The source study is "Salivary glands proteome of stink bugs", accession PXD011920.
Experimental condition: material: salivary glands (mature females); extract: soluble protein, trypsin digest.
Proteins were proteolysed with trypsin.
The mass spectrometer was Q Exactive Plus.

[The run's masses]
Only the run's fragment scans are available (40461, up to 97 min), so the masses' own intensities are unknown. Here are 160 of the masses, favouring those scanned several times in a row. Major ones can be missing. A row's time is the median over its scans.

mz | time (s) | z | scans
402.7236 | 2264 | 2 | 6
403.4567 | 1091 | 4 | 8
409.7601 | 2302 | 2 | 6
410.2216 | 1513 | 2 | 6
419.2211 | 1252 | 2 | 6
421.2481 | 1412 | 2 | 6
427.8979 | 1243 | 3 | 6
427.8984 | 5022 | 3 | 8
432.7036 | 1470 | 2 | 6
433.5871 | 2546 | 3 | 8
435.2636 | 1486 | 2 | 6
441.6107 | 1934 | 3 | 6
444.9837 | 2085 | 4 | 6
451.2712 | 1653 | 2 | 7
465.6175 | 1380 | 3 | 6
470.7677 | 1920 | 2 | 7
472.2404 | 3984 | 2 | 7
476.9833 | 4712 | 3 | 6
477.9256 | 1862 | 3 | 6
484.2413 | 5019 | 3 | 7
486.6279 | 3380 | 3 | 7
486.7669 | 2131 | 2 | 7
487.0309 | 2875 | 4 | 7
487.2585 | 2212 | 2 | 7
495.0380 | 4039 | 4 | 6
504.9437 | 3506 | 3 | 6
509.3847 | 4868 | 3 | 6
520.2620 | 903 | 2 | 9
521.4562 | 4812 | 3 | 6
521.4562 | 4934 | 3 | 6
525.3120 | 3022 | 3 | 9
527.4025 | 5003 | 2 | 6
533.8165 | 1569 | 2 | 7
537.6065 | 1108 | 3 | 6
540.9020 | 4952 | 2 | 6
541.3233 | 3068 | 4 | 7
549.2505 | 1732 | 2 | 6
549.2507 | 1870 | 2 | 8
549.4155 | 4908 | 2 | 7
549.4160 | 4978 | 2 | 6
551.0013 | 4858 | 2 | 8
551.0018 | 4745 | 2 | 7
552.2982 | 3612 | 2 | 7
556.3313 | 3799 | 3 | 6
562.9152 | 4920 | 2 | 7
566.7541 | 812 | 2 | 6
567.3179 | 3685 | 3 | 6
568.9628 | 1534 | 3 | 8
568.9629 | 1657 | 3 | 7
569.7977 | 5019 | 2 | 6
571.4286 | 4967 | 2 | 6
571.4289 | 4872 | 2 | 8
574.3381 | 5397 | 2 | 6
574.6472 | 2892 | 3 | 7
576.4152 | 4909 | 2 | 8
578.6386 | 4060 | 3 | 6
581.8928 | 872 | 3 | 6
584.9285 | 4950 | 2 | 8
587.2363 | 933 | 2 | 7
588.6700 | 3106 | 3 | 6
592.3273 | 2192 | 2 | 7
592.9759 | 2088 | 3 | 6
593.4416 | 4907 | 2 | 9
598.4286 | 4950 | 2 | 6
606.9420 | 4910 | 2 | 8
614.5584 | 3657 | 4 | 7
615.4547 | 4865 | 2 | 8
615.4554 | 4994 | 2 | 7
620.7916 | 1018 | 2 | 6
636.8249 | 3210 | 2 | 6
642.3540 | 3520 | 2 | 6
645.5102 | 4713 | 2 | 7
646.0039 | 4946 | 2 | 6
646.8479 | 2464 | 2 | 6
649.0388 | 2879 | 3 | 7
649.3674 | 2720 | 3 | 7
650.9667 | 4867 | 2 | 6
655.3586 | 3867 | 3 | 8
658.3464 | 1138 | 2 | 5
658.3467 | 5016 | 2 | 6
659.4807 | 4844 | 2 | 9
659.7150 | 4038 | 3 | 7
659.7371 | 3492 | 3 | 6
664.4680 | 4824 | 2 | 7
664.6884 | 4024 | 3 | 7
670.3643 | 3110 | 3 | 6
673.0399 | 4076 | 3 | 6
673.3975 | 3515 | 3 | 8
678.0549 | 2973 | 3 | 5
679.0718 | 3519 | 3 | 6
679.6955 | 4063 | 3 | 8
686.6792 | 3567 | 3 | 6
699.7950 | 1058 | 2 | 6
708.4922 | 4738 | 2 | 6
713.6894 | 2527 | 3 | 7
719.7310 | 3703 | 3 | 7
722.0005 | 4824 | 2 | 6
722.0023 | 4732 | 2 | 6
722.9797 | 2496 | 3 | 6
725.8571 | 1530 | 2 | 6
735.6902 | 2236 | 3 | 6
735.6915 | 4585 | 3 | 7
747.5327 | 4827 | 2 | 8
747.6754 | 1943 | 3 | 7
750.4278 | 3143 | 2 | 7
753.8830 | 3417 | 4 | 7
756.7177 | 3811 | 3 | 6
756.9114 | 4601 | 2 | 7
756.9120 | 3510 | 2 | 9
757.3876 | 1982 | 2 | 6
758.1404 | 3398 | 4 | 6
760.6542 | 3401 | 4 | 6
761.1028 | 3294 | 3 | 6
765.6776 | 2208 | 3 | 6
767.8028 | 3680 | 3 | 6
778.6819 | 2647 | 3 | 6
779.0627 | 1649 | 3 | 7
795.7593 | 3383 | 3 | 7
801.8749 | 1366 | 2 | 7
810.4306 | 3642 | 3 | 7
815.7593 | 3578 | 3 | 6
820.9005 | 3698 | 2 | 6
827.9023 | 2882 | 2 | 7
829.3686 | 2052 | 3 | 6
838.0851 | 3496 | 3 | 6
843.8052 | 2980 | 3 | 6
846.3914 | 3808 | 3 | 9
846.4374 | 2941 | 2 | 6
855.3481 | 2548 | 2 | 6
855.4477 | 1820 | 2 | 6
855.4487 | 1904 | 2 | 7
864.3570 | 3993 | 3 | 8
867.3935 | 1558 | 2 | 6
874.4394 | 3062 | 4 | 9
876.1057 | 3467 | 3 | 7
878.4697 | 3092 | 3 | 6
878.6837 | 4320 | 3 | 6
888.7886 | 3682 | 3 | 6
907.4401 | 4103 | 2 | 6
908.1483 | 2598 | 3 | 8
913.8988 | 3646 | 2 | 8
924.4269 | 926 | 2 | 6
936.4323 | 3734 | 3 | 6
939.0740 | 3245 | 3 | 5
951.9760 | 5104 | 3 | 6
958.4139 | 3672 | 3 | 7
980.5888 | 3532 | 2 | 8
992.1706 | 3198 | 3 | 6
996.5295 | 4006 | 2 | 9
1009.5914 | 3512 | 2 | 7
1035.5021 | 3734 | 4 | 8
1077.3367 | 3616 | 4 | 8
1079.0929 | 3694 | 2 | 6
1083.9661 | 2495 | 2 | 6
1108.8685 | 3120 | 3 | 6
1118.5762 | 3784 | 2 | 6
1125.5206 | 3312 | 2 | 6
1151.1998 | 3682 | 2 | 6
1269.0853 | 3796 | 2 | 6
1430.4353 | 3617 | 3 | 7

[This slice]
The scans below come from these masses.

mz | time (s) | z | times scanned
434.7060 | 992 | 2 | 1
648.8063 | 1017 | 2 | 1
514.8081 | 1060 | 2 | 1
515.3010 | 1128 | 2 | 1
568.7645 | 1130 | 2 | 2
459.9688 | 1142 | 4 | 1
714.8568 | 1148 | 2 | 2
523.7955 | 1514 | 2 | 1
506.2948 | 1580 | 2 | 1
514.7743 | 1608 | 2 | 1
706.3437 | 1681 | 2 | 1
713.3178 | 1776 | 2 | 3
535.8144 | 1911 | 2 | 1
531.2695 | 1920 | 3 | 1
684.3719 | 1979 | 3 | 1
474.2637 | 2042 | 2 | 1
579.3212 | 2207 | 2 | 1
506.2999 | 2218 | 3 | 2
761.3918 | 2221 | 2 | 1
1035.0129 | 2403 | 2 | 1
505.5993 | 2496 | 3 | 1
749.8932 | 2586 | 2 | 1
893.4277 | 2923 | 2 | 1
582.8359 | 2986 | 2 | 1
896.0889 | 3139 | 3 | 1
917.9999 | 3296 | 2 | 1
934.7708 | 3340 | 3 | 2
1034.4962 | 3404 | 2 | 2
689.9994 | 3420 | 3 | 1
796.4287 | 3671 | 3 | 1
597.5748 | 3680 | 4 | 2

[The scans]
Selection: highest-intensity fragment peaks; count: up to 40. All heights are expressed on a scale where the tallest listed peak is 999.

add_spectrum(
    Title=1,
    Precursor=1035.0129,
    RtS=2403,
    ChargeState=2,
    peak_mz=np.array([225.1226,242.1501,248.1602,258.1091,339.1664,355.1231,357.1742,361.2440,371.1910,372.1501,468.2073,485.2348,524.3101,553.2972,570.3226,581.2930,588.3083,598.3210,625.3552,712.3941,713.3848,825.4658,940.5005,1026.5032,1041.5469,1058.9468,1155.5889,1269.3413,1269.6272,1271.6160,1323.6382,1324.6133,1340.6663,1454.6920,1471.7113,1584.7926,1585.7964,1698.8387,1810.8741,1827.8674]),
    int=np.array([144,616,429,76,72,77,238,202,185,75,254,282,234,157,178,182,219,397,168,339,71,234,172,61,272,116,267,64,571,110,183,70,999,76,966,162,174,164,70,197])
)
Peak annotations: 248.16 [y(2)+ +TK], 361.24 [y(3)+ +I], 524.31 [y(4)+ +Y], 625.36 [y(5)+ +T], 712.39 [y(6)+ +S], 825.47 [y(7)+ +L], 940.50 [y(8)+ +D], 1041.55 [y(9)+ +T], 1155.59 [y(10)+ +N], 1269.63 [y(11)+ +N], 1340.67 [y(12)+ +A], 1471.71 [y(13)+ +M], 1584.79 [y(14)+ +L], 1698.84 [y(15)+ +N], 1827.87 [y(16)+ +E], 242.15 [b(2)+ +LQ], 371.19 [b(3)+ +E], 485.23 [b(4)+ +N], 598.32 [b(5)+ +L], 1323.64 [y(12)-NH3+], 1454.69 [y(13)-NH3+], 225.12 [b(2)-NH3+], 468.21 [b(4)-NH3+], 581.29 [b(5)-NH3+], 570.32 [a(5)+], 1026.50 [p-NH3++], 258.11 [int(QE)], 339.17 [int(ENL-H2O)], 357.17 [int(ENL)], 372.15 [int(QEN)], 1585.80 [y(14)+ isotope]
Top hit: LQENLMANNTDLSTYITK
Reliability: 0.99

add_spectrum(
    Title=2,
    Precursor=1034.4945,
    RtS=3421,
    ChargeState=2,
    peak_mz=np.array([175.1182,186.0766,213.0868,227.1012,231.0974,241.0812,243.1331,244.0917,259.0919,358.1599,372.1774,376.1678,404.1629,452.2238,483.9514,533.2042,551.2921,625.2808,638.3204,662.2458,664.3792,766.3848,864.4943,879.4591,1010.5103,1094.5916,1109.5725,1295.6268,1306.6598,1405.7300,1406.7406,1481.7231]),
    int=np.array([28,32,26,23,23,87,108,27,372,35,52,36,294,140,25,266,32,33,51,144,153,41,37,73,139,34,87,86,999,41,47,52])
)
Peak annotations: 175.12 [y(1)+ +R], 551.29 [y(4)+ +FTQ], 638.32 [y(5)+ +S], 766.38 [y(6)+ +Q], 879.46 [y(7)+ +L], 1010.51 [y(8)+ +M], 1109.57 [y(9)+ +V], 1295.63 [y(11)+ +DA], 1481.72 [y(12)+ +W]
Top hit: TLQDEWDAVMLQSFTQR
Reliability: 0.99

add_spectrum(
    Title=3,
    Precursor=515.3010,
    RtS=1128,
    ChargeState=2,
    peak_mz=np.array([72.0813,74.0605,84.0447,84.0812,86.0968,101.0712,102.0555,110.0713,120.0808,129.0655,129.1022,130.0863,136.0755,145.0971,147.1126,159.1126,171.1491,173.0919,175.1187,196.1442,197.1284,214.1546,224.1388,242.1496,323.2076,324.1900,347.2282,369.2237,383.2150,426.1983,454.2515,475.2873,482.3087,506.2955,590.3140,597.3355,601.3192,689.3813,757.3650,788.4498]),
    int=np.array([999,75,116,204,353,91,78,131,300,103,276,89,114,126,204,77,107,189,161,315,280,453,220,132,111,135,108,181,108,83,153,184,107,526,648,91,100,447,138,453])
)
Peak annotations: 147.11 [y(1)+ +K], 347.23 [y(3)+ +TV], 475.29 [y(4)+ +Q], 590.31 [y(5)+ +N(+0.98)], 689.38 [y(6)+ +V], 788.45 [y(7)+ +V], 242.15 [b(2)+ +QI], 129.10 [y(1)-H2O+], 130.09 [y(1)-NH3+], 224.14 [b(2)-H2O+], 323.21 [b(3)-H2O+], 324.19 [b(3)-NH3+], 101.07 [a(1)+], 214.15 [a(2)+], 506.30 [p-H2O++], 72.08 [imm V], 74.06 [imm T], 84.04 [imm Q-NH3], 84.08 [imm K-NH3], 86.10 [imm L/I]
Top hit: QIVVN(+0.98)QTVK
Reliability: 0.98

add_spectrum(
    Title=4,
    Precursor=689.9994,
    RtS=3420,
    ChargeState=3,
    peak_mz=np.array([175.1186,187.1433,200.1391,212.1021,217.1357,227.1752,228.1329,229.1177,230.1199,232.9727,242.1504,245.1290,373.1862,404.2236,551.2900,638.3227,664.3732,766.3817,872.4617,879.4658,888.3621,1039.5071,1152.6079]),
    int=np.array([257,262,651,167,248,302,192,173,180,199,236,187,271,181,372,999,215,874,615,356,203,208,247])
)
Same neutral mass as scan 2, at another charge and at about the same time. Shared peaks include that scan's y(1)+, y(4)+, y(5)+, y(6)+ and y(7)+.
Peak annotations: 175.12 [y(1)+ +R], 404.22 [y(3)+ +TQ], 551.29 [y(4)+ +F], 638.32 [y(5)+ +S], 766.38 [y(6)+ +Q], 879.47 [y(7)+ +L], 888.36 [b(7)+], 187.14 [a(2)+], 217.14 [int(ML-CO)], 242.15 [int(LQ)], 245.13 [int(ML)], 373.19 [int(MLQ)]
Top hit: TLQDEWDAVMLQSFTQR
Reliability: 0.90

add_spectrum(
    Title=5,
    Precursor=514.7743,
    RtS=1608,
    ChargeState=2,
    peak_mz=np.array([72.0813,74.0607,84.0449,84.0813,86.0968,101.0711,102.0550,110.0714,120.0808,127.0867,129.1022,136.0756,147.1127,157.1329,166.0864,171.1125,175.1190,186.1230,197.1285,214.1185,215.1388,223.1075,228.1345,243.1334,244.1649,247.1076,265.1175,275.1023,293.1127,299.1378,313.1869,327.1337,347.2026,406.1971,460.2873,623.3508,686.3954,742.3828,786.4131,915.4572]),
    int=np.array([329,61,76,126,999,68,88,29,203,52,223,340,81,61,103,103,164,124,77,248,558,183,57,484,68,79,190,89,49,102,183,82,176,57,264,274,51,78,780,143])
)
Peak annotations: 175.12 [y(1)+ +R], 347.20 [y(3)+ +AT], 460.29 [y(4)+ +I], 623.35 [y(5)+ +Y], 786.41 [y(6)+ +Y], 915.46 [y(7)+ +E], 243.13 [b(2)+ +LE], 406.20 [b(3)+ +Y], 215.14 [a(2)+], 265.12 [int(EY-CO)], 275.10 [int(EY-H2O)], 293.11 [int(EY)], 299.14 [int(YY-CO)], 327.13 [int(YY)], 74.06 [imm T], 84.04 [imm E-H2O], 86.10 [imm L/I], 102.06 [imm E], 136.08 [imm Y]
Top hit: LEYYIATR
Reliability: 0.99

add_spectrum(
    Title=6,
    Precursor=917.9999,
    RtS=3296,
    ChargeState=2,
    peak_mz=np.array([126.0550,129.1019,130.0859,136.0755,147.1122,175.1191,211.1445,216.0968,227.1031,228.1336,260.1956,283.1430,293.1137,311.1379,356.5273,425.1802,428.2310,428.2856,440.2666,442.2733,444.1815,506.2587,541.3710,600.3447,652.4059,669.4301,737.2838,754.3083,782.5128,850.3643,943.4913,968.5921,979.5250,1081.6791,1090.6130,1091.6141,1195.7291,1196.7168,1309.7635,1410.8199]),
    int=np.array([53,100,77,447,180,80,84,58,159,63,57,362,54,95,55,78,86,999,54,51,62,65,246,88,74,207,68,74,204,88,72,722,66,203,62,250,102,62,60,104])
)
Peak annotations: 147.11 [y(1)+ +K], 260.20 [y(2)+ +I], 428.29 [y(4)+ +PA], 541.37 [y(5)+ +L], 669.43 [y(6)+ +Q], 782.51 [y(7)+ +I], 968.59 [y(8)+ +W], 1081.68 [y(9)+ +I], 1195.73 [y(10)+ +N], 1309.76 [y(11)+ +N], 1410.82 [y(12)+ +T], 311.14 [b(2)+ +YF], 425.18 [b(3)+ +N], 754.31 [b(6)+ +TNN], 129.10 [y(1)-H2O+], 130.09 [y(1)-NH3+], 652.41 [y(6)-NH3+], 737.28 [b(6)-NH3+], 850.36 [b(7)-NH3+], 283.14 [a(2)+], 211.14 [int(LP)], 216.10 [int(NT)], 228.13 [int(NI)], 428.23 [int(WIQ)], 444.18 [int(NTNN)], 136.08 [imm Y]
Top hit: YFNTNNIWIQLPAIK
Reliability: 0.99

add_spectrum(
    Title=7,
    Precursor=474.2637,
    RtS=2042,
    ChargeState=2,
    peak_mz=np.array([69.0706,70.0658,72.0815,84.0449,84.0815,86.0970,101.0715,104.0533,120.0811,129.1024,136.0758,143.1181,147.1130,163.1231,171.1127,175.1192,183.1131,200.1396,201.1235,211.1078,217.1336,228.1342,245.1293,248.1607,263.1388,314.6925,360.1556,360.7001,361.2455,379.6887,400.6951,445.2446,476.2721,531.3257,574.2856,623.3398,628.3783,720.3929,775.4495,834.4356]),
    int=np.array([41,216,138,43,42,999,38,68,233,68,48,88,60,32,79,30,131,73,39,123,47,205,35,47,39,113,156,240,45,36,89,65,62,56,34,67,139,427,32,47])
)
Peak annotations: 147.11 [y(1)+ +K], 248.16 [y(2)+ +T], 361.25 [y(3)+ +I], 476.27 [y(4)+ +D], 623.34 [y(5)+ +F], 720.39 [y(6)+ +P], 360.70 [y(6)++], 834.44 [y(7)+ +N], 228.13 [b(2)+ +IN], 129.10 [y(1)-H2O+], 211.11 [b(2)-NH3+], 200.14 [a(2)+], 217.13 [int(PF-CO)], 245.13 [int(PF)], 360.16 [int(PFD)], 574.29 [int(PFDIT)], 70.07 [imm P], 84.08 [imm K-NH3], 86.10 [imm L/I], 120.08 [imm F]
Top hit: INPFDITK
Reliability: 0.99

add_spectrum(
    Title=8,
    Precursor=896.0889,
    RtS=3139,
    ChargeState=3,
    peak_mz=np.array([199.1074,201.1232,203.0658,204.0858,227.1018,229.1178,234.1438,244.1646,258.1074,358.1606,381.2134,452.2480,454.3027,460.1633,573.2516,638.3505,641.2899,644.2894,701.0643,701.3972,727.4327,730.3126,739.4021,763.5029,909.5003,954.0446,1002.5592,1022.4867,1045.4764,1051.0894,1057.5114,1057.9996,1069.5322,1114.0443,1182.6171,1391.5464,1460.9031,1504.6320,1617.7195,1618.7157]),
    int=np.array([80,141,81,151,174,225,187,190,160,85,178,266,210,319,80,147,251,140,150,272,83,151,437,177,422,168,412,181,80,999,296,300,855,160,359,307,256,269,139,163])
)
Peak annotations: 234.14 [y(2)+ +SK], 381.21 [y(3)+ +F], 452.25 [y(4)+ +A], 638.35 [y(6)+ +SV], 739.40 [y(7)+ +T], 909.50 [y(9)+ +GI], 1069.53 [y(10)+ +C(+57.02)], 1182.62 [y(11)+ +I], 1057.51 [y(19)++], 1114.04 [y(20)++ +L], 203.07 [b(2)+ +SD], 460.16 [b(4)+ +QE], 573.25 [b(5)+ +L], 644.29 [b(6)+ +A], 1391.55 [b(12)+], 1504.63 [b(13)+ +I], 1617.72 [b(14)+ +I], 258.11 [int(QE)], 1618.72 [b(14)+ isotope]
Top hit: SDQELAMYSHDNIIC(+57.02)GITSVAFSK
Reliability: 0.99

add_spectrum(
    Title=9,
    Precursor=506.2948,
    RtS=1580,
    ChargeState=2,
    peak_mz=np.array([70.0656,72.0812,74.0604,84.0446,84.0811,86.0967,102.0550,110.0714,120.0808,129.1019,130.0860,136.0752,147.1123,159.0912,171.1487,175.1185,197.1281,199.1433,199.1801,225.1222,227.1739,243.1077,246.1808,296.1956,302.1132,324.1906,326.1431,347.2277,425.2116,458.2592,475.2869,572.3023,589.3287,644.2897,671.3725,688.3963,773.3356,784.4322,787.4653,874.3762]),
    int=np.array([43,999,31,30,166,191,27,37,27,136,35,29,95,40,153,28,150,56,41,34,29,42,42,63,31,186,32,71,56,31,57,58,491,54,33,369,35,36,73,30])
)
Compared with scan 3, this peptide measures about 18.01 Da lighter. Shared peaks include that scan's y(1)+, y(3)+ and y(4)+.
Peak annotations: 147.11 [y(1)+ +K], 246.18 [y(2)+ +V], 347.23 [y(3)+ +T], 475.29 [y(4)+ +Q], 589.33 [y(5)+ +N], 688.40 [y(6)+ +V], 787.47 [y(7)+ +V], 225.12 [b(2)+ +(-17.03)-QI], 324.19 [b(3)+ +V], 129.10 [y(1)-H2O+], 130.09 [y(1)-NH3+], 458.26 [y(4)-NH3+], 572.30 [y(5)-NH3+], 671.37 [y(6)-NH3+], 84.04 [a(1)+], 197.13 [a(2)+], 296.20 [a(3)+], 171.15 [int(VV-CO)], 199.14 [int(VV)], 243.11 [int(NQ)], 72.08 [imm V], 74.06 [imm T], 84.08 [imm K-NH3], 86.10 [imm L/I]
Top hit: (-17.03)-QIVVNQTVK
Reliability: 0.99

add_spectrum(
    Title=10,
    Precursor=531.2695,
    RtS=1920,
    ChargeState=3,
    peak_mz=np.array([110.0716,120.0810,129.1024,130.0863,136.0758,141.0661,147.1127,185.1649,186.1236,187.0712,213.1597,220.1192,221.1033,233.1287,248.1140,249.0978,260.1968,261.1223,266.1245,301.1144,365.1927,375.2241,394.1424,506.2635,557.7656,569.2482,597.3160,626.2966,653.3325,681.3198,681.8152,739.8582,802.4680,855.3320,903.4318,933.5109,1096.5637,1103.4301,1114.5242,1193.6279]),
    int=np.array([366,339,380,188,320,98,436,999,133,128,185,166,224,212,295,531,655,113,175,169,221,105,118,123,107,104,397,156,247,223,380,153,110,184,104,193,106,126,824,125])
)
Peak annotations: nothing assigned
Top hit: no peptide assigned

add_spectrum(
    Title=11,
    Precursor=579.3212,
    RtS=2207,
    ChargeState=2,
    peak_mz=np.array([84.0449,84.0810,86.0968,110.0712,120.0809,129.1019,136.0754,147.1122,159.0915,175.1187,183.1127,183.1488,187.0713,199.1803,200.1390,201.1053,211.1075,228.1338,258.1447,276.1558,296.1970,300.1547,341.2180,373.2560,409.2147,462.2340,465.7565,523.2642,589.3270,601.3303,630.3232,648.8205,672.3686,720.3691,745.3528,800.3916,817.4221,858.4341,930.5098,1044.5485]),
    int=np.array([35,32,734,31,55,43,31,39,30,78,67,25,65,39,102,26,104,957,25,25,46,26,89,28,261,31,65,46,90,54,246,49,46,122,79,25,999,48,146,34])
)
Peak annotations: 175.12 [y(1)+ +R], 373.26 [y(3)+ +VV], 589.33 [y(5)+ +SE], 720.37 [y(6)+ +M], 817.42 [y(7)+ +P], 409.21 [y(7)++], 930.51 [y(8)+ +L], 465.76 [y(8)++], 1044.55 [y(9)+ +N], 228.13 [b(2)+ +LN], 341.22 [b(3)+ +L], 800.39 [y(7)-NH3+], 211.11 [b(2)-NH3+], 200.14 [a(2)+], 84.04 [imm E-H2O], 86.10 [imm L/I]
Top hit: LNLPMSEVVR
Reliability: 0.99
Likely also present: EGLLDPAWEK [z=2] - 147.11 [y(1)+], 187.07 [b(2)+], 276.16 [y(2)+], 300.15 [b(3)+], 462.23 [y(3)+], 630.32 [y(5)+], 745.35 [y(6)+], 858.43 [y(7)+]

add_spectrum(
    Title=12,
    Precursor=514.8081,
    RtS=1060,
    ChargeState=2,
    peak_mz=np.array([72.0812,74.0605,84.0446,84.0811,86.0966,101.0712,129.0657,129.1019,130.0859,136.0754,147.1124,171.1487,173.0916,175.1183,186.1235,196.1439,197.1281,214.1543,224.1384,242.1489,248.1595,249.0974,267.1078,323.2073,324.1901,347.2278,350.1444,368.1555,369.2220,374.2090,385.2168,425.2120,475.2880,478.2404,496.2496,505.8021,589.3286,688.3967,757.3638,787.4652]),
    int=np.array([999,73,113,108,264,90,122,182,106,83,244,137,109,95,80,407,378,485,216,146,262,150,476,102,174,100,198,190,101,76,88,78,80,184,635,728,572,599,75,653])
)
Relative to scan 3, the neutral mass is about 0.99 Da lighter. Shared peaks include scan 3's b(2)+, y(1)+, y(3)+ and y(4)+. Shifted by that mass: scan 3's y(5)+ to 589.33, y(6)+ to 688.40, y(7)+ to 787.47.
Peak annotations: 147.11 [y(1)+ +K], 347.23 [y(3)+ +TV], 475.29 [y(4)+ +Q], 589.33 [y(5)+ +N], 688.40 [y(6)+ +V], 787.47 [y(7)+ +V], 242.15 [b(2)+ +QI], 129.10 [y(1)-H2O+], 130.09 [y(1)-NH3+], 224.14 [b(2)-H2O+], 323.21 [b(3)-H2O+], 324.19 [b(3)-NH3+], 101.07 [a(1)+], 214.15 [a(2)+], 505.80 [p-H2O++], 72.08 [imm V], 74.06 [imm T], 84.04 [imm Q-NH3], 84.08 [imm K-NH3], 86.10 [imm L/I]
Top hit: QIVVNQTVK
Reliability: 0.98

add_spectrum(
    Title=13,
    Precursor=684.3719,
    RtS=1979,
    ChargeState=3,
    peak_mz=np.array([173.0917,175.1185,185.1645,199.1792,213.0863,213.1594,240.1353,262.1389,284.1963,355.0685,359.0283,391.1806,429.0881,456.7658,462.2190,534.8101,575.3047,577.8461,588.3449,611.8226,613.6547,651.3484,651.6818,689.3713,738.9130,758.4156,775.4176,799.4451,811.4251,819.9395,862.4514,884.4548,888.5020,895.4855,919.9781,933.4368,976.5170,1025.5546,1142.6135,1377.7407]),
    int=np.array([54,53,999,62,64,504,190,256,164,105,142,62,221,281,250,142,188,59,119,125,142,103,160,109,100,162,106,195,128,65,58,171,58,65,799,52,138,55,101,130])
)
Peak annotations: 262.14 [y(2)+ +KD], 391.18 [y(3)+ +E], 462.22 [y(4)+ +A], 575.30 [y(5)+ +I], 775.42 [y(7)+ +TV], 888.50 [y(8)+ +L], 1025.55 [y(9)+ +H], 819.94 [y(14)++], 884.45 [y(15)++ +E], 919.98 [y(16)++ +A], 613.65 [y(16)+++], 976.52 [y(17)++ +L], 651.35 [y(17)+++], 213.16 [b(2)+ +VL], 284.20 [b(3)+ +A], 1377.74 [b(12)+], 689.37 [b(12)++], 738.91 [b(13)++ +V], 895.49 [b(16)++ +IAE], 811.43 [y(14)-NH3++], 185.16 [a(2)+], 651.68 [y(17)+++ isotope]
Top hit: VLAEQELDKHLTVIAEKD
Reliability: 0.99

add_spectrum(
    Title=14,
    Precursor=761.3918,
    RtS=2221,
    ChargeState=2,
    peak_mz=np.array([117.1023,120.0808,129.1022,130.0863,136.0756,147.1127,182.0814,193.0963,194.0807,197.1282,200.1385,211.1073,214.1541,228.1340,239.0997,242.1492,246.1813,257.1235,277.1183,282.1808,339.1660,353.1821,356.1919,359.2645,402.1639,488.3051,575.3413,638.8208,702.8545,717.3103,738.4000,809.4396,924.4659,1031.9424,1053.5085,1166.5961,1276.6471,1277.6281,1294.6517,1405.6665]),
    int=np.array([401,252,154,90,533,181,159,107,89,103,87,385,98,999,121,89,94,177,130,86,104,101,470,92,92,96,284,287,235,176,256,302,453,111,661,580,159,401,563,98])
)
Peak annotations: 147.11 [y(1)+ +K], 246.18 [y(2)+ +V], 359.26 [y(3)+ +L], 488.31 [y(4)+ +E], 575.34 [y(5)+ +S], 738.40 [y(6)+ +Y], 809.44 [y(7)+ +A], 924.47 [y(8)+ +D], 1053.51 [y(9)+ +E], 1166.60 [y(10)+ +L], 1294.65 [y(11)+ +Q], 228.13 [b(2)+ +VQ], 356.19 [b(3)+ +Q], 129.10 [y(1)-H2O+], 130.09 [y(1)-NH3+], 1276.65 [y(11)-H2O+], 1277.63 [y(11)-NH3+], 638.82 [y(11)-H2O++], 702.85 [y(12)-H2O++], 211.11 [b(2)-NH3+], 339.17 [b(3)-NH3+], 200.14 [a(2)+], 214.15 [int(QL-CO)], 242.15 [int(QL)], 257.12 [int(QQ)], 136.08 [imm Y]
Top hit: VQQLEDAYSELVK
Reliability: 0.99

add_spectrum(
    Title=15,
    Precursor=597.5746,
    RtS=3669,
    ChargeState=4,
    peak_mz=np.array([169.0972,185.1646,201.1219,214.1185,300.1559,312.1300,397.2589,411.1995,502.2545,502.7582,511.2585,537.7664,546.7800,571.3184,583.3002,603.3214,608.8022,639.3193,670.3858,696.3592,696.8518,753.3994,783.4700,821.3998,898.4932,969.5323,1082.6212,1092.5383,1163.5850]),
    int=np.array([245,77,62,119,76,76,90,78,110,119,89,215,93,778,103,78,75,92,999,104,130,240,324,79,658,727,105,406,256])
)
Peak annotations: 397.26 [y(3)+ +HLK], 571.32 [y(5)+ +SS], 670.39 [y(6)+ +V], 783.47 [y(7)+ +I], 898.49 [y(8)+ +D], 969.53 [y(9)+ +A], 1082.62 [y(10)+ +L], 214.12 [b(3)+ +AAA], 608.80 [b(12)-H2O++], 169.10 [int(AP)], 201.12 [int(IS)], 300.16 [int(LAD)], 312.13 [int(SSH)], 411.20 [int(VSSH)]
Top hit: AAAPNDHPLFISALADIVSSHLK
Reliability: 0.90

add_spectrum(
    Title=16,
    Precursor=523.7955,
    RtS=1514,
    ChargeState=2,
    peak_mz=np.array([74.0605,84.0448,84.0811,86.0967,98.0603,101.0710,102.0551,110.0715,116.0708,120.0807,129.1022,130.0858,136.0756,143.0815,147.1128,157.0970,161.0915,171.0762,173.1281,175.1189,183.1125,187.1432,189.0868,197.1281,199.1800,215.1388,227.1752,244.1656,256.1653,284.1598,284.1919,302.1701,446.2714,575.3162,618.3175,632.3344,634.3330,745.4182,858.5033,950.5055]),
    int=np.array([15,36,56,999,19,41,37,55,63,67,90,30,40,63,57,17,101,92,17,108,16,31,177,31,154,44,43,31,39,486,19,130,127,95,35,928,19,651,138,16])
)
Peak annotations: 175.12 [y(1)+ +R], 446.27 [y(4)+ +SIA], 575.32 [y(5)+ +E], 632.33 [y(6)+ +G], 745.42 [y(7)+ +I], 858.50 [y(8)+ +I], 189.09 [b(2)+ +ST], 302.17 [b(3)+ +I], 171.08 [b(2)-H2O+], 284.16 [b(3)-H2O+], 161.09 [a(2)+], 187.14 [int(TI-CO)], 197.13 [int(TI-H2O)], 199.18 [int(II-CO)], 215.14 [int(TI)], 227.18 [int(II)], 74.06 [imm T], 84.04 [imm E-H2O], 86.10 [imm L/I], 102.06 [imm E]
Top hit: STIIGESIAR
Reliability: 0.99

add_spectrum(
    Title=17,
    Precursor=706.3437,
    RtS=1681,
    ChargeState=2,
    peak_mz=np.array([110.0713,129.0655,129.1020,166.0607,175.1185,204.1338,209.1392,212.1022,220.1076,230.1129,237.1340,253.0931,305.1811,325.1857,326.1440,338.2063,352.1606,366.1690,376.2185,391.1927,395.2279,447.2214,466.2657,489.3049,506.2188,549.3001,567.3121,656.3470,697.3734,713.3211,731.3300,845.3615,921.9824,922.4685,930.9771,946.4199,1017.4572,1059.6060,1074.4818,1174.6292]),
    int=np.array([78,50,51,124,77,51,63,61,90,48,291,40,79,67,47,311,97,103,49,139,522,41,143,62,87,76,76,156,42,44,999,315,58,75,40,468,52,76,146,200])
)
Peak annotations: 175.12 [y(1)+ +R], 391.19 [y(3)+ +SE], 506.22 [y(4)+ +D], 731.33 [y(6)+ +PQ], 366.17 [y(6)++], 946.42 [y(8)+ +TN], 1017.46 [y(9)+ +A], 1074.48 [y(10)+ +G], 338.21 [b(3)+ +(-17.03)-QIL], 395.23 [b(4)+ +G], 466.27 [b(5)+ +A], 567.31 [b(6)+ +T], 713.32 [y(6)-H2O+], 549.30 [b(6)-H2O+], 129.07 [int(GA)], 212.10 [int(NP)], 230.11 [int(GAT)]
Top hit: (-17.03)-QILGATNPQDSER
Reliability: 0.99
Likely also present: VHDTIQLDIATGK [z=2] - 204.13 [y(2)+], 237.13 [b(2)+], 305.18 [y(3)+], 352.16 [b(3)+], 376.22 [y(4)+], 489.30 [y(5)+], 1059.61 [y(10)+], 1174.63 [y(11)+]

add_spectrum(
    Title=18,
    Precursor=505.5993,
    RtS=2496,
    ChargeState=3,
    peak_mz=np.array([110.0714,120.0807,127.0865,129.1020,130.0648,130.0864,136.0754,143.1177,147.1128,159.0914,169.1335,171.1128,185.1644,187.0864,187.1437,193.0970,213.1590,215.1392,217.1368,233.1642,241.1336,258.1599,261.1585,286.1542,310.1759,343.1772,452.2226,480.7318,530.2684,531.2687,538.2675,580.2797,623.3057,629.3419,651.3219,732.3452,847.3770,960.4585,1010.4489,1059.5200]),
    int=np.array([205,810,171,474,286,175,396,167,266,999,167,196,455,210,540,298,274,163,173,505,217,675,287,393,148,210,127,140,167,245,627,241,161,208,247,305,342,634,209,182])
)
Peak annotations: 147.11 [y(1)+ +K], 310.18 [y(2)+ +Y], 538.27 [y(4)+ +PM], 732.35 [y(6)+ +GH], 847.38 [y(7)+ +D], 960.46 [y(8)+ +L], 480.73 [y(8)++], 1059.52 [y(9)+ +V], 530.27 [y(9)++], 623.31 [y(10)++ +W], 171.11 [b(2)+ +LG], 129.10 [y(1)-H2O+], 130.09 [y(1)-NH3+], 143.12 [a(2)+], 185.16 [int(VL-CO)], 213.16 [int(VL)], 258.16 [int(VW-CO)], 286.15 [int(VW)], 343.18 [int(GVW)], 110.07 [imm H], 136.08 [imm Y], 159.09 [imm W]
Top hit: LGVWVLDGHPMYK
Reliability: 0.99

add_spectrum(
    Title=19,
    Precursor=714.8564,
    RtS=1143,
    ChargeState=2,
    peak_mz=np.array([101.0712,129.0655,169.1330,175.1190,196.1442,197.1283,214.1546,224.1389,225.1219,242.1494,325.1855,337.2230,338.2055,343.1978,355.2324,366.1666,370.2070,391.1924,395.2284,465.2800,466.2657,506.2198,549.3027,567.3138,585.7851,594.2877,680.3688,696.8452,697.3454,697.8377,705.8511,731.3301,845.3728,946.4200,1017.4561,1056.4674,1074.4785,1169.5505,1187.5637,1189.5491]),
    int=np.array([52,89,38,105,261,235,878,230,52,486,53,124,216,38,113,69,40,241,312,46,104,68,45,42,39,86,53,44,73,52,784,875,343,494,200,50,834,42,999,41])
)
Against scan 17, the neutral mass is about 17.03 Da heavier. Shared peaks include scan 17's y(1)+, y(3)+, y(4)+, y(6)+, y(6)++, y(8)+, y(9)+ and y(10)+. Moved by the same mass: scan 17's b(3)+ to 355.23.
Peak annotations: 175.12 [y(1)+ +R], 391.19 [y(3)+ +SE], 506.22 [y(4)+ +D], 731.33 [y(6)+ +PQ], 366.17 [y(6)++], 845.37 [y(7)+ +N], 946.42 [y(8)+ +T], 1017.46 [y(9)+ +A], 1074.48 [y(10)+ +G], 1187.56 [y(11)+ +L], 594.29 [y(11)++], 242.15 [b(2)+ +QI], 355.23 [b(3)+ +L], 1056.47 [y(10)-H2O+], 1169.55 [y(11)-H2O+], 224.14 [b(2)-H2O+], 225.12 [b(2)-NH3+], 337.22 [b(3)-H2O+], 338.21 [b(3)-NH3+], 395.23 [b(4)-NH3+], 465.28 [b(5)-H2O+], 466.27 [b(5)-NH3+], 567.31 [b(6)-NH3+], 680.37 [b(7)-H2O+], 101.07 [a(1)+], 214.15 [a(2)+], 705.85 [p-H2O++], 129.07 [int(GA)], 343.20 [int(LGAT)]
Top hit: QILGATNPQDSER
Reliability: 0.99

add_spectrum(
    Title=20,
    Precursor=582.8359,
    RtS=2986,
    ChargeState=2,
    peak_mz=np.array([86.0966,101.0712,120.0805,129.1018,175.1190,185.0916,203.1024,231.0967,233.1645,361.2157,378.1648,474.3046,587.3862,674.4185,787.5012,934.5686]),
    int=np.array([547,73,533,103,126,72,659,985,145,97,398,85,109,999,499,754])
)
Peak annotations: 175.12 [y(1)+ +R], 361.22 [y(3)+ +SV], 474.30 [y(4)+ +L], 587.39 [y(5)+ +L], 674.42 [y(6)+ +S], 787.50 [y(7)+ +L], 934.57 [y(8)+ +F], 231.10 [b(2)+ +TE], 378.16 [b(3)+ +F], 203.10 [a(2)+], 86.10 [imm L/I], 120.08 [imm F]
Top hit: TEFLSLLSVR
Reliability: 0.99

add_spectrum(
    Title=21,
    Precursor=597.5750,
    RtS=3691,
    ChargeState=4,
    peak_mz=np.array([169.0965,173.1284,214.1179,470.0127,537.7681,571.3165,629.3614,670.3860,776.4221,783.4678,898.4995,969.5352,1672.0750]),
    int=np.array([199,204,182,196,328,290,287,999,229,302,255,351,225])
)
The same precursor as scan 15 and at about the same time. Recurring here: that scan's b(3)+, y(5)+, y(6)+, y(7)+, y(8)+ and y(9)+.
Peak annotations: 571.32 [y(5)+], 670.39 [y(6)+ +V], 783.47 [y(7)+ +I], 898.50 [y(8)+ +D], 969.54 [y(9)+ +A], 214.12 [b(3)+ +AAA], 169.10 [int(AP)], 629.36 [int(PLFISA)]
Top hit: AAAPNDHPLFISALADIVSSHLK
Reliability: 0.90

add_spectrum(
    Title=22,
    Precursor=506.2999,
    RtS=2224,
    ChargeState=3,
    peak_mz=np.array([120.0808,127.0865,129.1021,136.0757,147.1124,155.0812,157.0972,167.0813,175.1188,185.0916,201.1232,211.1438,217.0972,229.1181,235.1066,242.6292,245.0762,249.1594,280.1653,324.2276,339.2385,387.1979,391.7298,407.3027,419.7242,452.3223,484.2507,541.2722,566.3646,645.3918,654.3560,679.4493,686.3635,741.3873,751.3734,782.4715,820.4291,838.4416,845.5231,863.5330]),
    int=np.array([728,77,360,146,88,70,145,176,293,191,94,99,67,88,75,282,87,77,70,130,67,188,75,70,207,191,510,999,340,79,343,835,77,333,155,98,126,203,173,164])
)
Peak annotations: 175.12 [y(1)+ +R], 387.20 [y(3)+ +PD], 484.25 [y(4)+ +P], 242.63 [y(4)++], 541.27 [y(5)+ +G], 654.36 [y(6)+ +L], 741.39 [y(7)+ +S], 838.44 [y(8)+ +P], 419.72 [y(8)++], 566.36 [b(6)+], 679.45 [b(7)+ +L], 863.53 [b(9)+ +PS], 820.43 [y(8)-H2O+], 845.52 [b(9)-H2O+], 127.09 [int(GP-CO)], 155.08 [int(GP)], 157.10 [int(PS-CO)], 167.08 [int(PS-H2O)], 185.09 [int(PS)], 201.12 [int(SL)], 211.14 [int(PL)], 324.23 [int(PLL)], 339.24 [int(IKP)], 452.32 [int(IKPL)]
Top hit: GGIKPLLPSLGPPDR
Reliability: 0.99

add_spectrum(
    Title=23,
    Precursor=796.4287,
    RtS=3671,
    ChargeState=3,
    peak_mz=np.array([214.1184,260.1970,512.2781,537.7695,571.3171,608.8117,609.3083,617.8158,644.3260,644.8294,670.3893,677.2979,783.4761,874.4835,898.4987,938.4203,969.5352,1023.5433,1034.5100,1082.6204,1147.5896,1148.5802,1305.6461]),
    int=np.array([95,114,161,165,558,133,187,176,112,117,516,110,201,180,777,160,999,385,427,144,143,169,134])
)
Same neutral mass as scan 15, in a different charge state and at about the same time. Shared peaks include scan 15's b(3)+, y(5)+, y(6)+, y(7)+, y(8)+, y(9)+ and y(10)+.
Peak annotations: 260.20 [y(2)+ +LK], 571.32 [y(5)+ +SSH], 670.39 [y(6)+ +V], 783.48 [y(7)+ +I], 898.50 [y(8)+ +D], 969.54 [y(9)+ +A], 1082.62 [y(10)+ +L], 214.12 [b(3)+ +AAA], 677.30 [b(7)+], 1034.51 [b(10)+ +PLF], 1147.59 [b(11)+ +I], 617.82 [b(12)++ +S], 1305.65 [b(13)+ +A], 608.81 [b(12)-H2O++], 609.31 [b(12)-NH3++], 644.33 [b(13)-H2O++], 644.83 [b(13)-H2O++ isotope]
Top hit: AAAPNDHPLFISALADIVSSHLK
Reliability: 0.99

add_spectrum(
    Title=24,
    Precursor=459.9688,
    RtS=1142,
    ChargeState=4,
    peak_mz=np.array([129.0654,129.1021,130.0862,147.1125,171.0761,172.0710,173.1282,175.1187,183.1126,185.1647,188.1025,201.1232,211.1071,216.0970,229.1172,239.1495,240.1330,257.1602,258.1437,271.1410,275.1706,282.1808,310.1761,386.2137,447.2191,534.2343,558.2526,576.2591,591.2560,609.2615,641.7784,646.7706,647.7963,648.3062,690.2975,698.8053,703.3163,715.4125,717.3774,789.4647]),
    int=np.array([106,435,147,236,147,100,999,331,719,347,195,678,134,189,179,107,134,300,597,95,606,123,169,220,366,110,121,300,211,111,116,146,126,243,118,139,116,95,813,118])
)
Peak annotations: nothing assigned
Top hit: unknown

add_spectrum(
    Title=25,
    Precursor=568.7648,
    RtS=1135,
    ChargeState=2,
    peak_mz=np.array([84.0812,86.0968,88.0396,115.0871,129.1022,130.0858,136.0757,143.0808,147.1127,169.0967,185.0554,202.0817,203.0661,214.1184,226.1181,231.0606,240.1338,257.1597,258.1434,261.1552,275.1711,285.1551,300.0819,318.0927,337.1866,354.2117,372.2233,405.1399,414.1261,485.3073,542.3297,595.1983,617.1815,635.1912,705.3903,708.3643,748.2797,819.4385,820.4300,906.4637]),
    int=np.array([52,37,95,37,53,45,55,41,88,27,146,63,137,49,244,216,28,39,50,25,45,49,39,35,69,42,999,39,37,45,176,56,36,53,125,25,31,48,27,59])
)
Peak annotations: 147.11 [y(1)+ +K], 275.17 [y(2)+ +Q], 372.22 [y(3)+ +P], 485.31 [y(4)+ +I], 542.33 [y(5)+ +G], 705.39 [y(6)+ +Y], 819.44 [y(7)+ +N], 906.46 [y(8)+ +S], 231.06 [b(2)+ +DD], 318.09 [b(3)+ +S], 595.20 [b(5)+ +NY], 129.10 [y(1)-H2O+], 130.09 [y(1)-NH3+], 257.16 [y(2)-H2O+], 258.14 [y(2)-NH3+], 354.21 [y(3)-H2O+], 300.08 [b(3)-H2O+], 414.13 [b(4)-H2O+], 635.19 [b(6)-NH3+], 748.28 [b(7)-NH3+], 88.04 [a(1)+], 203.07 [a(2)+], 202.08 [int(SN)], 226.12 [int(PQ)], 84.08 [imm K-NH3], 86.10 [imm L/I], 136.08 [imm Y]
Top hit: DDSNYGIPQK
Reliability: 0.99

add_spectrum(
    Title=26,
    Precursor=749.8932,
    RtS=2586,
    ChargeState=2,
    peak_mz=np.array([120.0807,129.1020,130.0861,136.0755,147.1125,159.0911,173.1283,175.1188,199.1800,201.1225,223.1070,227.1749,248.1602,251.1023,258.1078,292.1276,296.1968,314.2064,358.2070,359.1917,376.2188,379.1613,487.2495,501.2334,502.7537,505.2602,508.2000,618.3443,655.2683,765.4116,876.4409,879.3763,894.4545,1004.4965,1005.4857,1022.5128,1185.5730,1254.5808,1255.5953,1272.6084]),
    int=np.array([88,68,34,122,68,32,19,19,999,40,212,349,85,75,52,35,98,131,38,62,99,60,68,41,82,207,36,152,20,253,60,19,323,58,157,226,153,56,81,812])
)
Peak annotations: 147.11 [y(1)+ +K], 248.16 [y(2)+ +T], 376.22 [y(3)+ +Q], 505.26 [y(4)+ +E], 618.34 [y(5)+ +L], 765.41 [y(6)+ +F], 894.45 [y(7)+ +E], 1022.51 [y(8)+ +Q], 1185.57 [y(9)+ +Y], 1272.61 [y(10)+ +S], 227.17 [b(2)+ +LI], 314.21 [b(3)+ +S], 129.10 [y(1)-H2O+], 130.09 [y(1)-NH3+], 358.21 [y(3)-H2O+], 359.19 [y(3)-NH3+], 487.25 [y(4)-H2O+], 876.44 [y(7)-H2O+], 1004.50 [y(8)-H2O+], 1005.49 [y(8)-NH3+], 502.75 [y(8)-H2O++], 296.20 [b(3)-H2O+], 199.18 [a(2)+], 173.13 [int(IS-CO)], 201.12 [int(IS)], 223.11 [int(SY-CO)], 251.10 [int(SY)], 258.11 [int(QE)], 292.13 [int(YQ)], 379.16 [int(SYQ)], 508.20 [int(SYQE)], 120.08 [imm F], 136.08 [imm Y]
Top hit: LISYQEFLEQTK
Reliability: 0.99

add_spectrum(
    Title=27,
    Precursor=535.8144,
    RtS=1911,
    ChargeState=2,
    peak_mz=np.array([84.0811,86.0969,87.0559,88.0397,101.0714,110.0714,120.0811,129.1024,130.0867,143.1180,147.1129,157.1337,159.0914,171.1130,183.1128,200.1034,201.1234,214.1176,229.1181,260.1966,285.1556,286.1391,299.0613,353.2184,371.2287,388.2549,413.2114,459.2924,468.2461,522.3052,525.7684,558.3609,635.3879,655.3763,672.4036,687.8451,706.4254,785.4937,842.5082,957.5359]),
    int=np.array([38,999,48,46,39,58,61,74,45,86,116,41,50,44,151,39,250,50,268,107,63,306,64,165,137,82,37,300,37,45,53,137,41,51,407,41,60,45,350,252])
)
Peak annotations: 147.11 [y(1)+ +K], 260.20 [y(2)+ +L], 388.25 [y(3)+ +Q], 459.29 [y(4)+ +A], 558.36 [y(5)+ +V], 672.40 [y(6)+ +N], 785.49 [y(7)+ +L], 842.51 [y(8)+ +G], 957.54 [y(9)+ +D], 229.12 [b(2)+ +LD], 286.14 [b(3)+ +G], 129.10 [y(1)-H2O+], 130.09 [y(1)-NH3+], 371.23 [y(3)-NH3+], 655.38 [y(6)-NH3+], 201.12 [a(2)+], 143.12 [int(GL-CO)], 171.11 [int(GL)], 200.10 [int(AQ)], 214.12 [int(NV)], 285.16 [int(GLN)], 413.21 [int(NVAQ)], 84.08 [imm K-NH3], 86.10 [imm L/I], 87.06 [imm N], 88.04 [imm D], 101.07 [imm Q]
Top hit: LDGLNVAQLK
Reliability: 0.99

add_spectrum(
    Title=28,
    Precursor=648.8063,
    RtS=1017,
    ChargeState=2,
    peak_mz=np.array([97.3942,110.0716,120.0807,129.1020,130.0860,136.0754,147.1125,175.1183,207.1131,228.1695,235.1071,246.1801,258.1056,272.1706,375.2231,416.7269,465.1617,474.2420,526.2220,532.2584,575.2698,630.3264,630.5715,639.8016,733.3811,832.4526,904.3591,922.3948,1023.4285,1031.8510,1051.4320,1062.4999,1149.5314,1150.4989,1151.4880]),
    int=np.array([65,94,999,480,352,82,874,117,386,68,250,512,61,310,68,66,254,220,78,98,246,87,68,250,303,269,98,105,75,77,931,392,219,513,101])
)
Peak annotations: 147.11 [y(1)+ +K], 246.18 [y(2)+ +V], 375.22 [y(3)+ +E], 733.38 [y(6)+ +SRD], 832.45 [y(7)+ +V], 416.73 [y(7)++], 474.24 [y(8)++ +D], 1062.50 [y(9)+ +D], 1149.53 [y(10)+ +S], 575.27 [y(10)++], 235.11 [b(2)+ +FS], 465.16 [b(4)+ +DD], 922.39 [b(8)+], 1051.43 [b(9)+ +E], 526.22 [b(9)++], 1150.50 [b(10)+ +V], 129.10 [y(1)-H2O+], 130.09 [y(1)-NH3+], 228.17 [y(2)-H2O+], 207.11 [a(2)+], 1023.43 [a(9)+], 639.80 [p-H2O++], 120.08 [imm F]
Top hit: FSDDVSRDEVK
Reliability: 0.99

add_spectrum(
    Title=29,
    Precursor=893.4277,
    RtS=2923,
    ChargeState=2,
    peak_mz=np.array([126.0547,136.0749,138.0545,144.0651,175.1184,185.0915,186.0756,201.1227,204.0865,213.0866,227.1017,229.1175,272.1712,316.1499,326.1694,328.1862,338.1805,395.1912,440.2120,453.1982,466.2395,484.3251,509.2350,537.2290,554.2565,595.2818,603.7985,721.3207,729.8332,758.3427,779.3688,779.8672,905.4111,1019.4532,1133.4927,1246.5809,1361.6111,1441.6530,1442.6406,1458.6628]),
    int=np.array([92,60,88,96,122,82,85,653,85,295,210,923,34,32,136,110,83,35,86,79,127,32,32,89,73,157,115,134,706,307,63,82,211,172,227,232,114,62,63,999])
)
Peak annotations: 175.12 [y(1)+ +R], 338.18 [y(2)+ +Y], 466.24 [y(3)+ +Q], 595.28 [y(4)+ +E], 758.34 [y(5)+ +Y], 905.41 [y(6)+ +F], 1019.45 [y(7)+ +N], 1133.49 [y(8)+ +N], 1246.58 [y(9)+ +L], 1361.61 [y(10)+ +D], 1458.66 [y(11)+ +P], 729.83 [y(11)++], 779.37 [y(12)++ +V], 229.12 [b(2)+ +DL], 328.19 [b(3)+ +V], 721.32 [y(11)-NH3++], 201.12 [a(2)+], 185.09 [int(PD-CO)], 213.09 [int(PD)], 326.17 [int(PDL)], 440.21 [int(PDLN)], 554.26 [int(PDLNN)], 136.07 [imm Y], 779.87 [y(12)++ isotope]
Top hit: DLVPDLNNFYEQYR
Reliability: 0.99

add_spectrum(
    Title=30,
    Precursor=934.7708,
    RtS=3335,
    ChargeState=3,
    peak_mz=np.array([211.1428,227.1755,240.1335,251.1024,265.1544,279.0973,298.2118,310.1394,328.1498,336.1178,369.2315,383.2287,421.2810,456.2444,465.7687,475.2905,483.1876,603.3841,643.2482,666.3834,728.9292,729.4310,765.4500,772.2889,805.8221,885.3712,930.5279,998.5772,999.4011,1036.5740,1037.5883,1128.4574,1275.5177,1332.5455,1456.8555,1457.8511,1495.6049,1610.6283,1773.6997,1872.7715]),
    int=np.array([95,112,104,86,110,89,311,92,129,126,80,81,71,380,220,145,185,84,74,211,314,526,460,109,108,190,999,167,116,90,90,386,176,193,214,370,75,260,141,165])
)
Peak annotations: 265.15 [y(2)+ +VF], 475.29 [y(4)+ +PI], 603.38 [y(5)+ +K], 930.53 [y(8)+ +PTE], 465.77 [y(8)++], 643.25 [b(5)+], 772.29 [b(6)+ +E], 885.37 [b(7)+ +L], 1128.46 [b(9)+ +NE], 1275.52 [b(10)+ +F], 1332.55 [b(11)+ +G], 1495.60 [b(12)+ +Y], 1610.63 [b(13)+ +D], 805.82 [b(13)++], 1773.70 [b(14)+ +Y], 1872.77 [b(15)+ +V], 211.14 [int(PI)], 251.10 [int(YD-CO)], 279.10 [int(YD)], 310.14 [int(PTE-H2O)], 328.15 [int(PTE)], 336.12 [int(GYD)], 456.24 [int(PTEK)], 483.19 [int(FGYD)], 666.38 [int(PTEKPI)]
Top hit: DDFQHELNEFGYDYVPTEKPIVF
Reliability: 0.99

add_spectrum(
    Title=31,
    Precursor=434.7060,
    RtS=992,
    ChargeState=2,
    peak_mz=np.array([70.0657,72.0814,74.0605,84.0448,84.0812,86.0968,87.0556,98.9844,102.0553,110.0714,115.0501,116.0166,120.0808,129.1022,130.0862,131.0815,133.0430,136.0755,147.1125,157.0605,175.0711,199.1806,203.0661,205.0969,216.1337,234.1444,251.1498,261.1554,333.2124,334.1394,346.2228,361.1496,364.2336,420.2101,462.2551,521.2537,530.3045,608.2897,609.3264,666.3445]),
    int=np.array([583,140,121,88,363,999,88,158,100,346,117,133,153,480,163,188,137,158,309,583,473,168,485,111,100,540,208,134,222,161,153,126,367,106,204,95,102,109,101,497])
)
Peak annotations: 147.11 [y(1)+ +K], 234.14 [y(2)+ +S], 333.21 [y(3)+ +V], 462.26 [y(4)+ +E], 609.33 [y(5)+ +F], 666.34 [y(6)+ +G], 203.07 [b(2)+ +SD], 129.10 [y(1)-H2O+], 130.09 [y(1)-NH3+], 216.13 [y(2)-H2O+], 175.07 [a(2)+], 334.14 [int(GFE)], 72.08 [imm V], 84.04 [imm E-H2O], 84.08 [imm K-NH3], 102.06 [imm E], 120.08 [imm F]
Top hit: SDGFEVSK
Reliability: 0.99
Likely also present: HLIPC(+57.02)ASTGESK [z=3] - 251.15 [b(2)+], 364.23 [b(3)+], 420.21 [y(4)+], 521.25 [y(5)+], 608.29 [y(6)+]

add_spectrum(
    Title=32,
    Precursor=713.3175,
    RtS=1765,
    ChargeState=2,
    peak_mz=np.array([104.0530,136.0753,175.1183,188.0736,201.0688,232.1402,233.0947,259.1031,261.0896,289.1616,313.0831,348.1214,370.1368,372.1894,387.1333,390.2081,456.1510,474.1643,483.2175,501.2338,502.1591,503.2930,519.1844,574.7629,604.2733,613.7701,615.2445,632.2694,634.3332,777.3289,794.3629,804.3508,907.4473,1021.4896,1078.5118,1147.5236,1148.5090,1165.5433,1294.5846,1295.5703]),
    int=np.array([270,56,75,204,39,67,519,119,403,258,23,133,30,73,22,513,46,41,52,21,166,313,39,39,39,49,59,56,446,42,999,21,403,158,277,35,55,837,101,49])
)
Peak annotations: 175.12 [y(1)+ +R], 232.14 [y(2)+ +G], 289.16 [y(3)+ +G], 390.21 [y(4)+ +T], 503.29 [y(5)+ +I], 634.33 [y(6)+ +M], 794.36 [y(7)+ +C(+57.02)], 907.45 [y(8)+ +L], 1021.49 [y(9)+ +N], 1078.51 [y(10)+ +G], 1165.54 [y(11)+ +S], 1294.58 [y(12)+ +E], 261.09 [b(2)+ +ME], 348.12 [b(3)+ +S], 519.18 [b(5)+ +GN], 632.27 [b(6)+ +L], 777.33 [y(7)-NH3+], 1147.52 [y(11)-H2O+], 1148.51 [y(11)-NH3+], 574.76 [y(11)-NH3++], 387.13 [b(4)-H2O+], 502.16 [b(5)-NH3+], 615.24 [b(6)-NH3+], 233.09 [a(2)+], 604.27 [a(6)+], 259.10 [int(SGN)], 372.19 [int(SGNL)], 104.05 [imm M]
Top hit: MESGNLC(+57.02)MITGGR
Reliability: 0.99

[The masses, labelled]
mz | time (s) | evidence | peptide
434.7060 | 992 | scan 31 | SDGFEVSK
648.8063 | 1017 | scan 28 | FSDDVSRDEVK
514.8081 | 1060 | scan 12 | QIVVNQTVK
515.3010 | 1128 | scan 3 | QIVVN(+0.98)QTVK
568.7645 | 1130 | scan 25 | DDSNYGIPQK
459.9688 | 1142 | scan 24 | not assigned
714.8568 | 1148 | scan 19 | QILGATNPQDSER
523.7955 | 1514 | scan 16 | STIIGESIAR
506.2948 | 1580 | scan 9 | (-17.03)-QIVVNQTVK
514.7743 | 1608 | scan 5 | LEYYIATR
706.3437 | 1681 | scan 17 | (-17.03)-QILGATNPQDSER
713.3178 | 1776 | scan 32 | MESGNLC(+57.02)MITGGR
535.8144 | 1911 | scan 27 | LDGLNVAQLK
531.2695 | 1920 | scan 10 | not assigned
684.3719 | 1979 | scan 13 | VLAEQELDKHLTVIAEKD
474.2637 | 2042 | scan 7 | INPFDITK
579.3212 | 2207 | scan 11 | LNLPMSEVVR
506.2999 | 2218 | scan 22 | GGIKPLLPSLGPPDR
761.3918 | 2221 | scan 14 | VQQLEDAYSELVK
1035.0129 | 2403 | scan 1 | LQENLMANNTDLSTYITK
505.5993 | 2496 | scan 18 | LGVWVLDGHPMYK
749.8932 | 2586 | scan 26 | LISYQEFLEQTK
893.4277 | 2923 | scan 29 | DLVPDLNNFYEQYR
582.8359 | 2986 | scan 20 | TEFLSLLSVR
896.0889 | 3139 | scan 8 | SDQELAMYSHDNIIC(+57.02)GITSVAFSK
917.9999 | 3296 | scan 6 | YFNTNNIWIQLPAIK
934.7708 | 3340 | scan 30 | DDFQHELNEFGYDYVPTEKPIVF
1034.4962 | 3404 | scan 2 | TLQDEWDAVMLQSFTQR
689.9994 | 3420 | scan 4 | TLQDEWDAVMLQSFTQR
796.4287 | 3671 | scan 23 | AAAPNDHPLFISALADIVSSHLK
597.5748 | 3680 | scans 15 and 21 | AAAPNDHPLFISALADIVSSHLK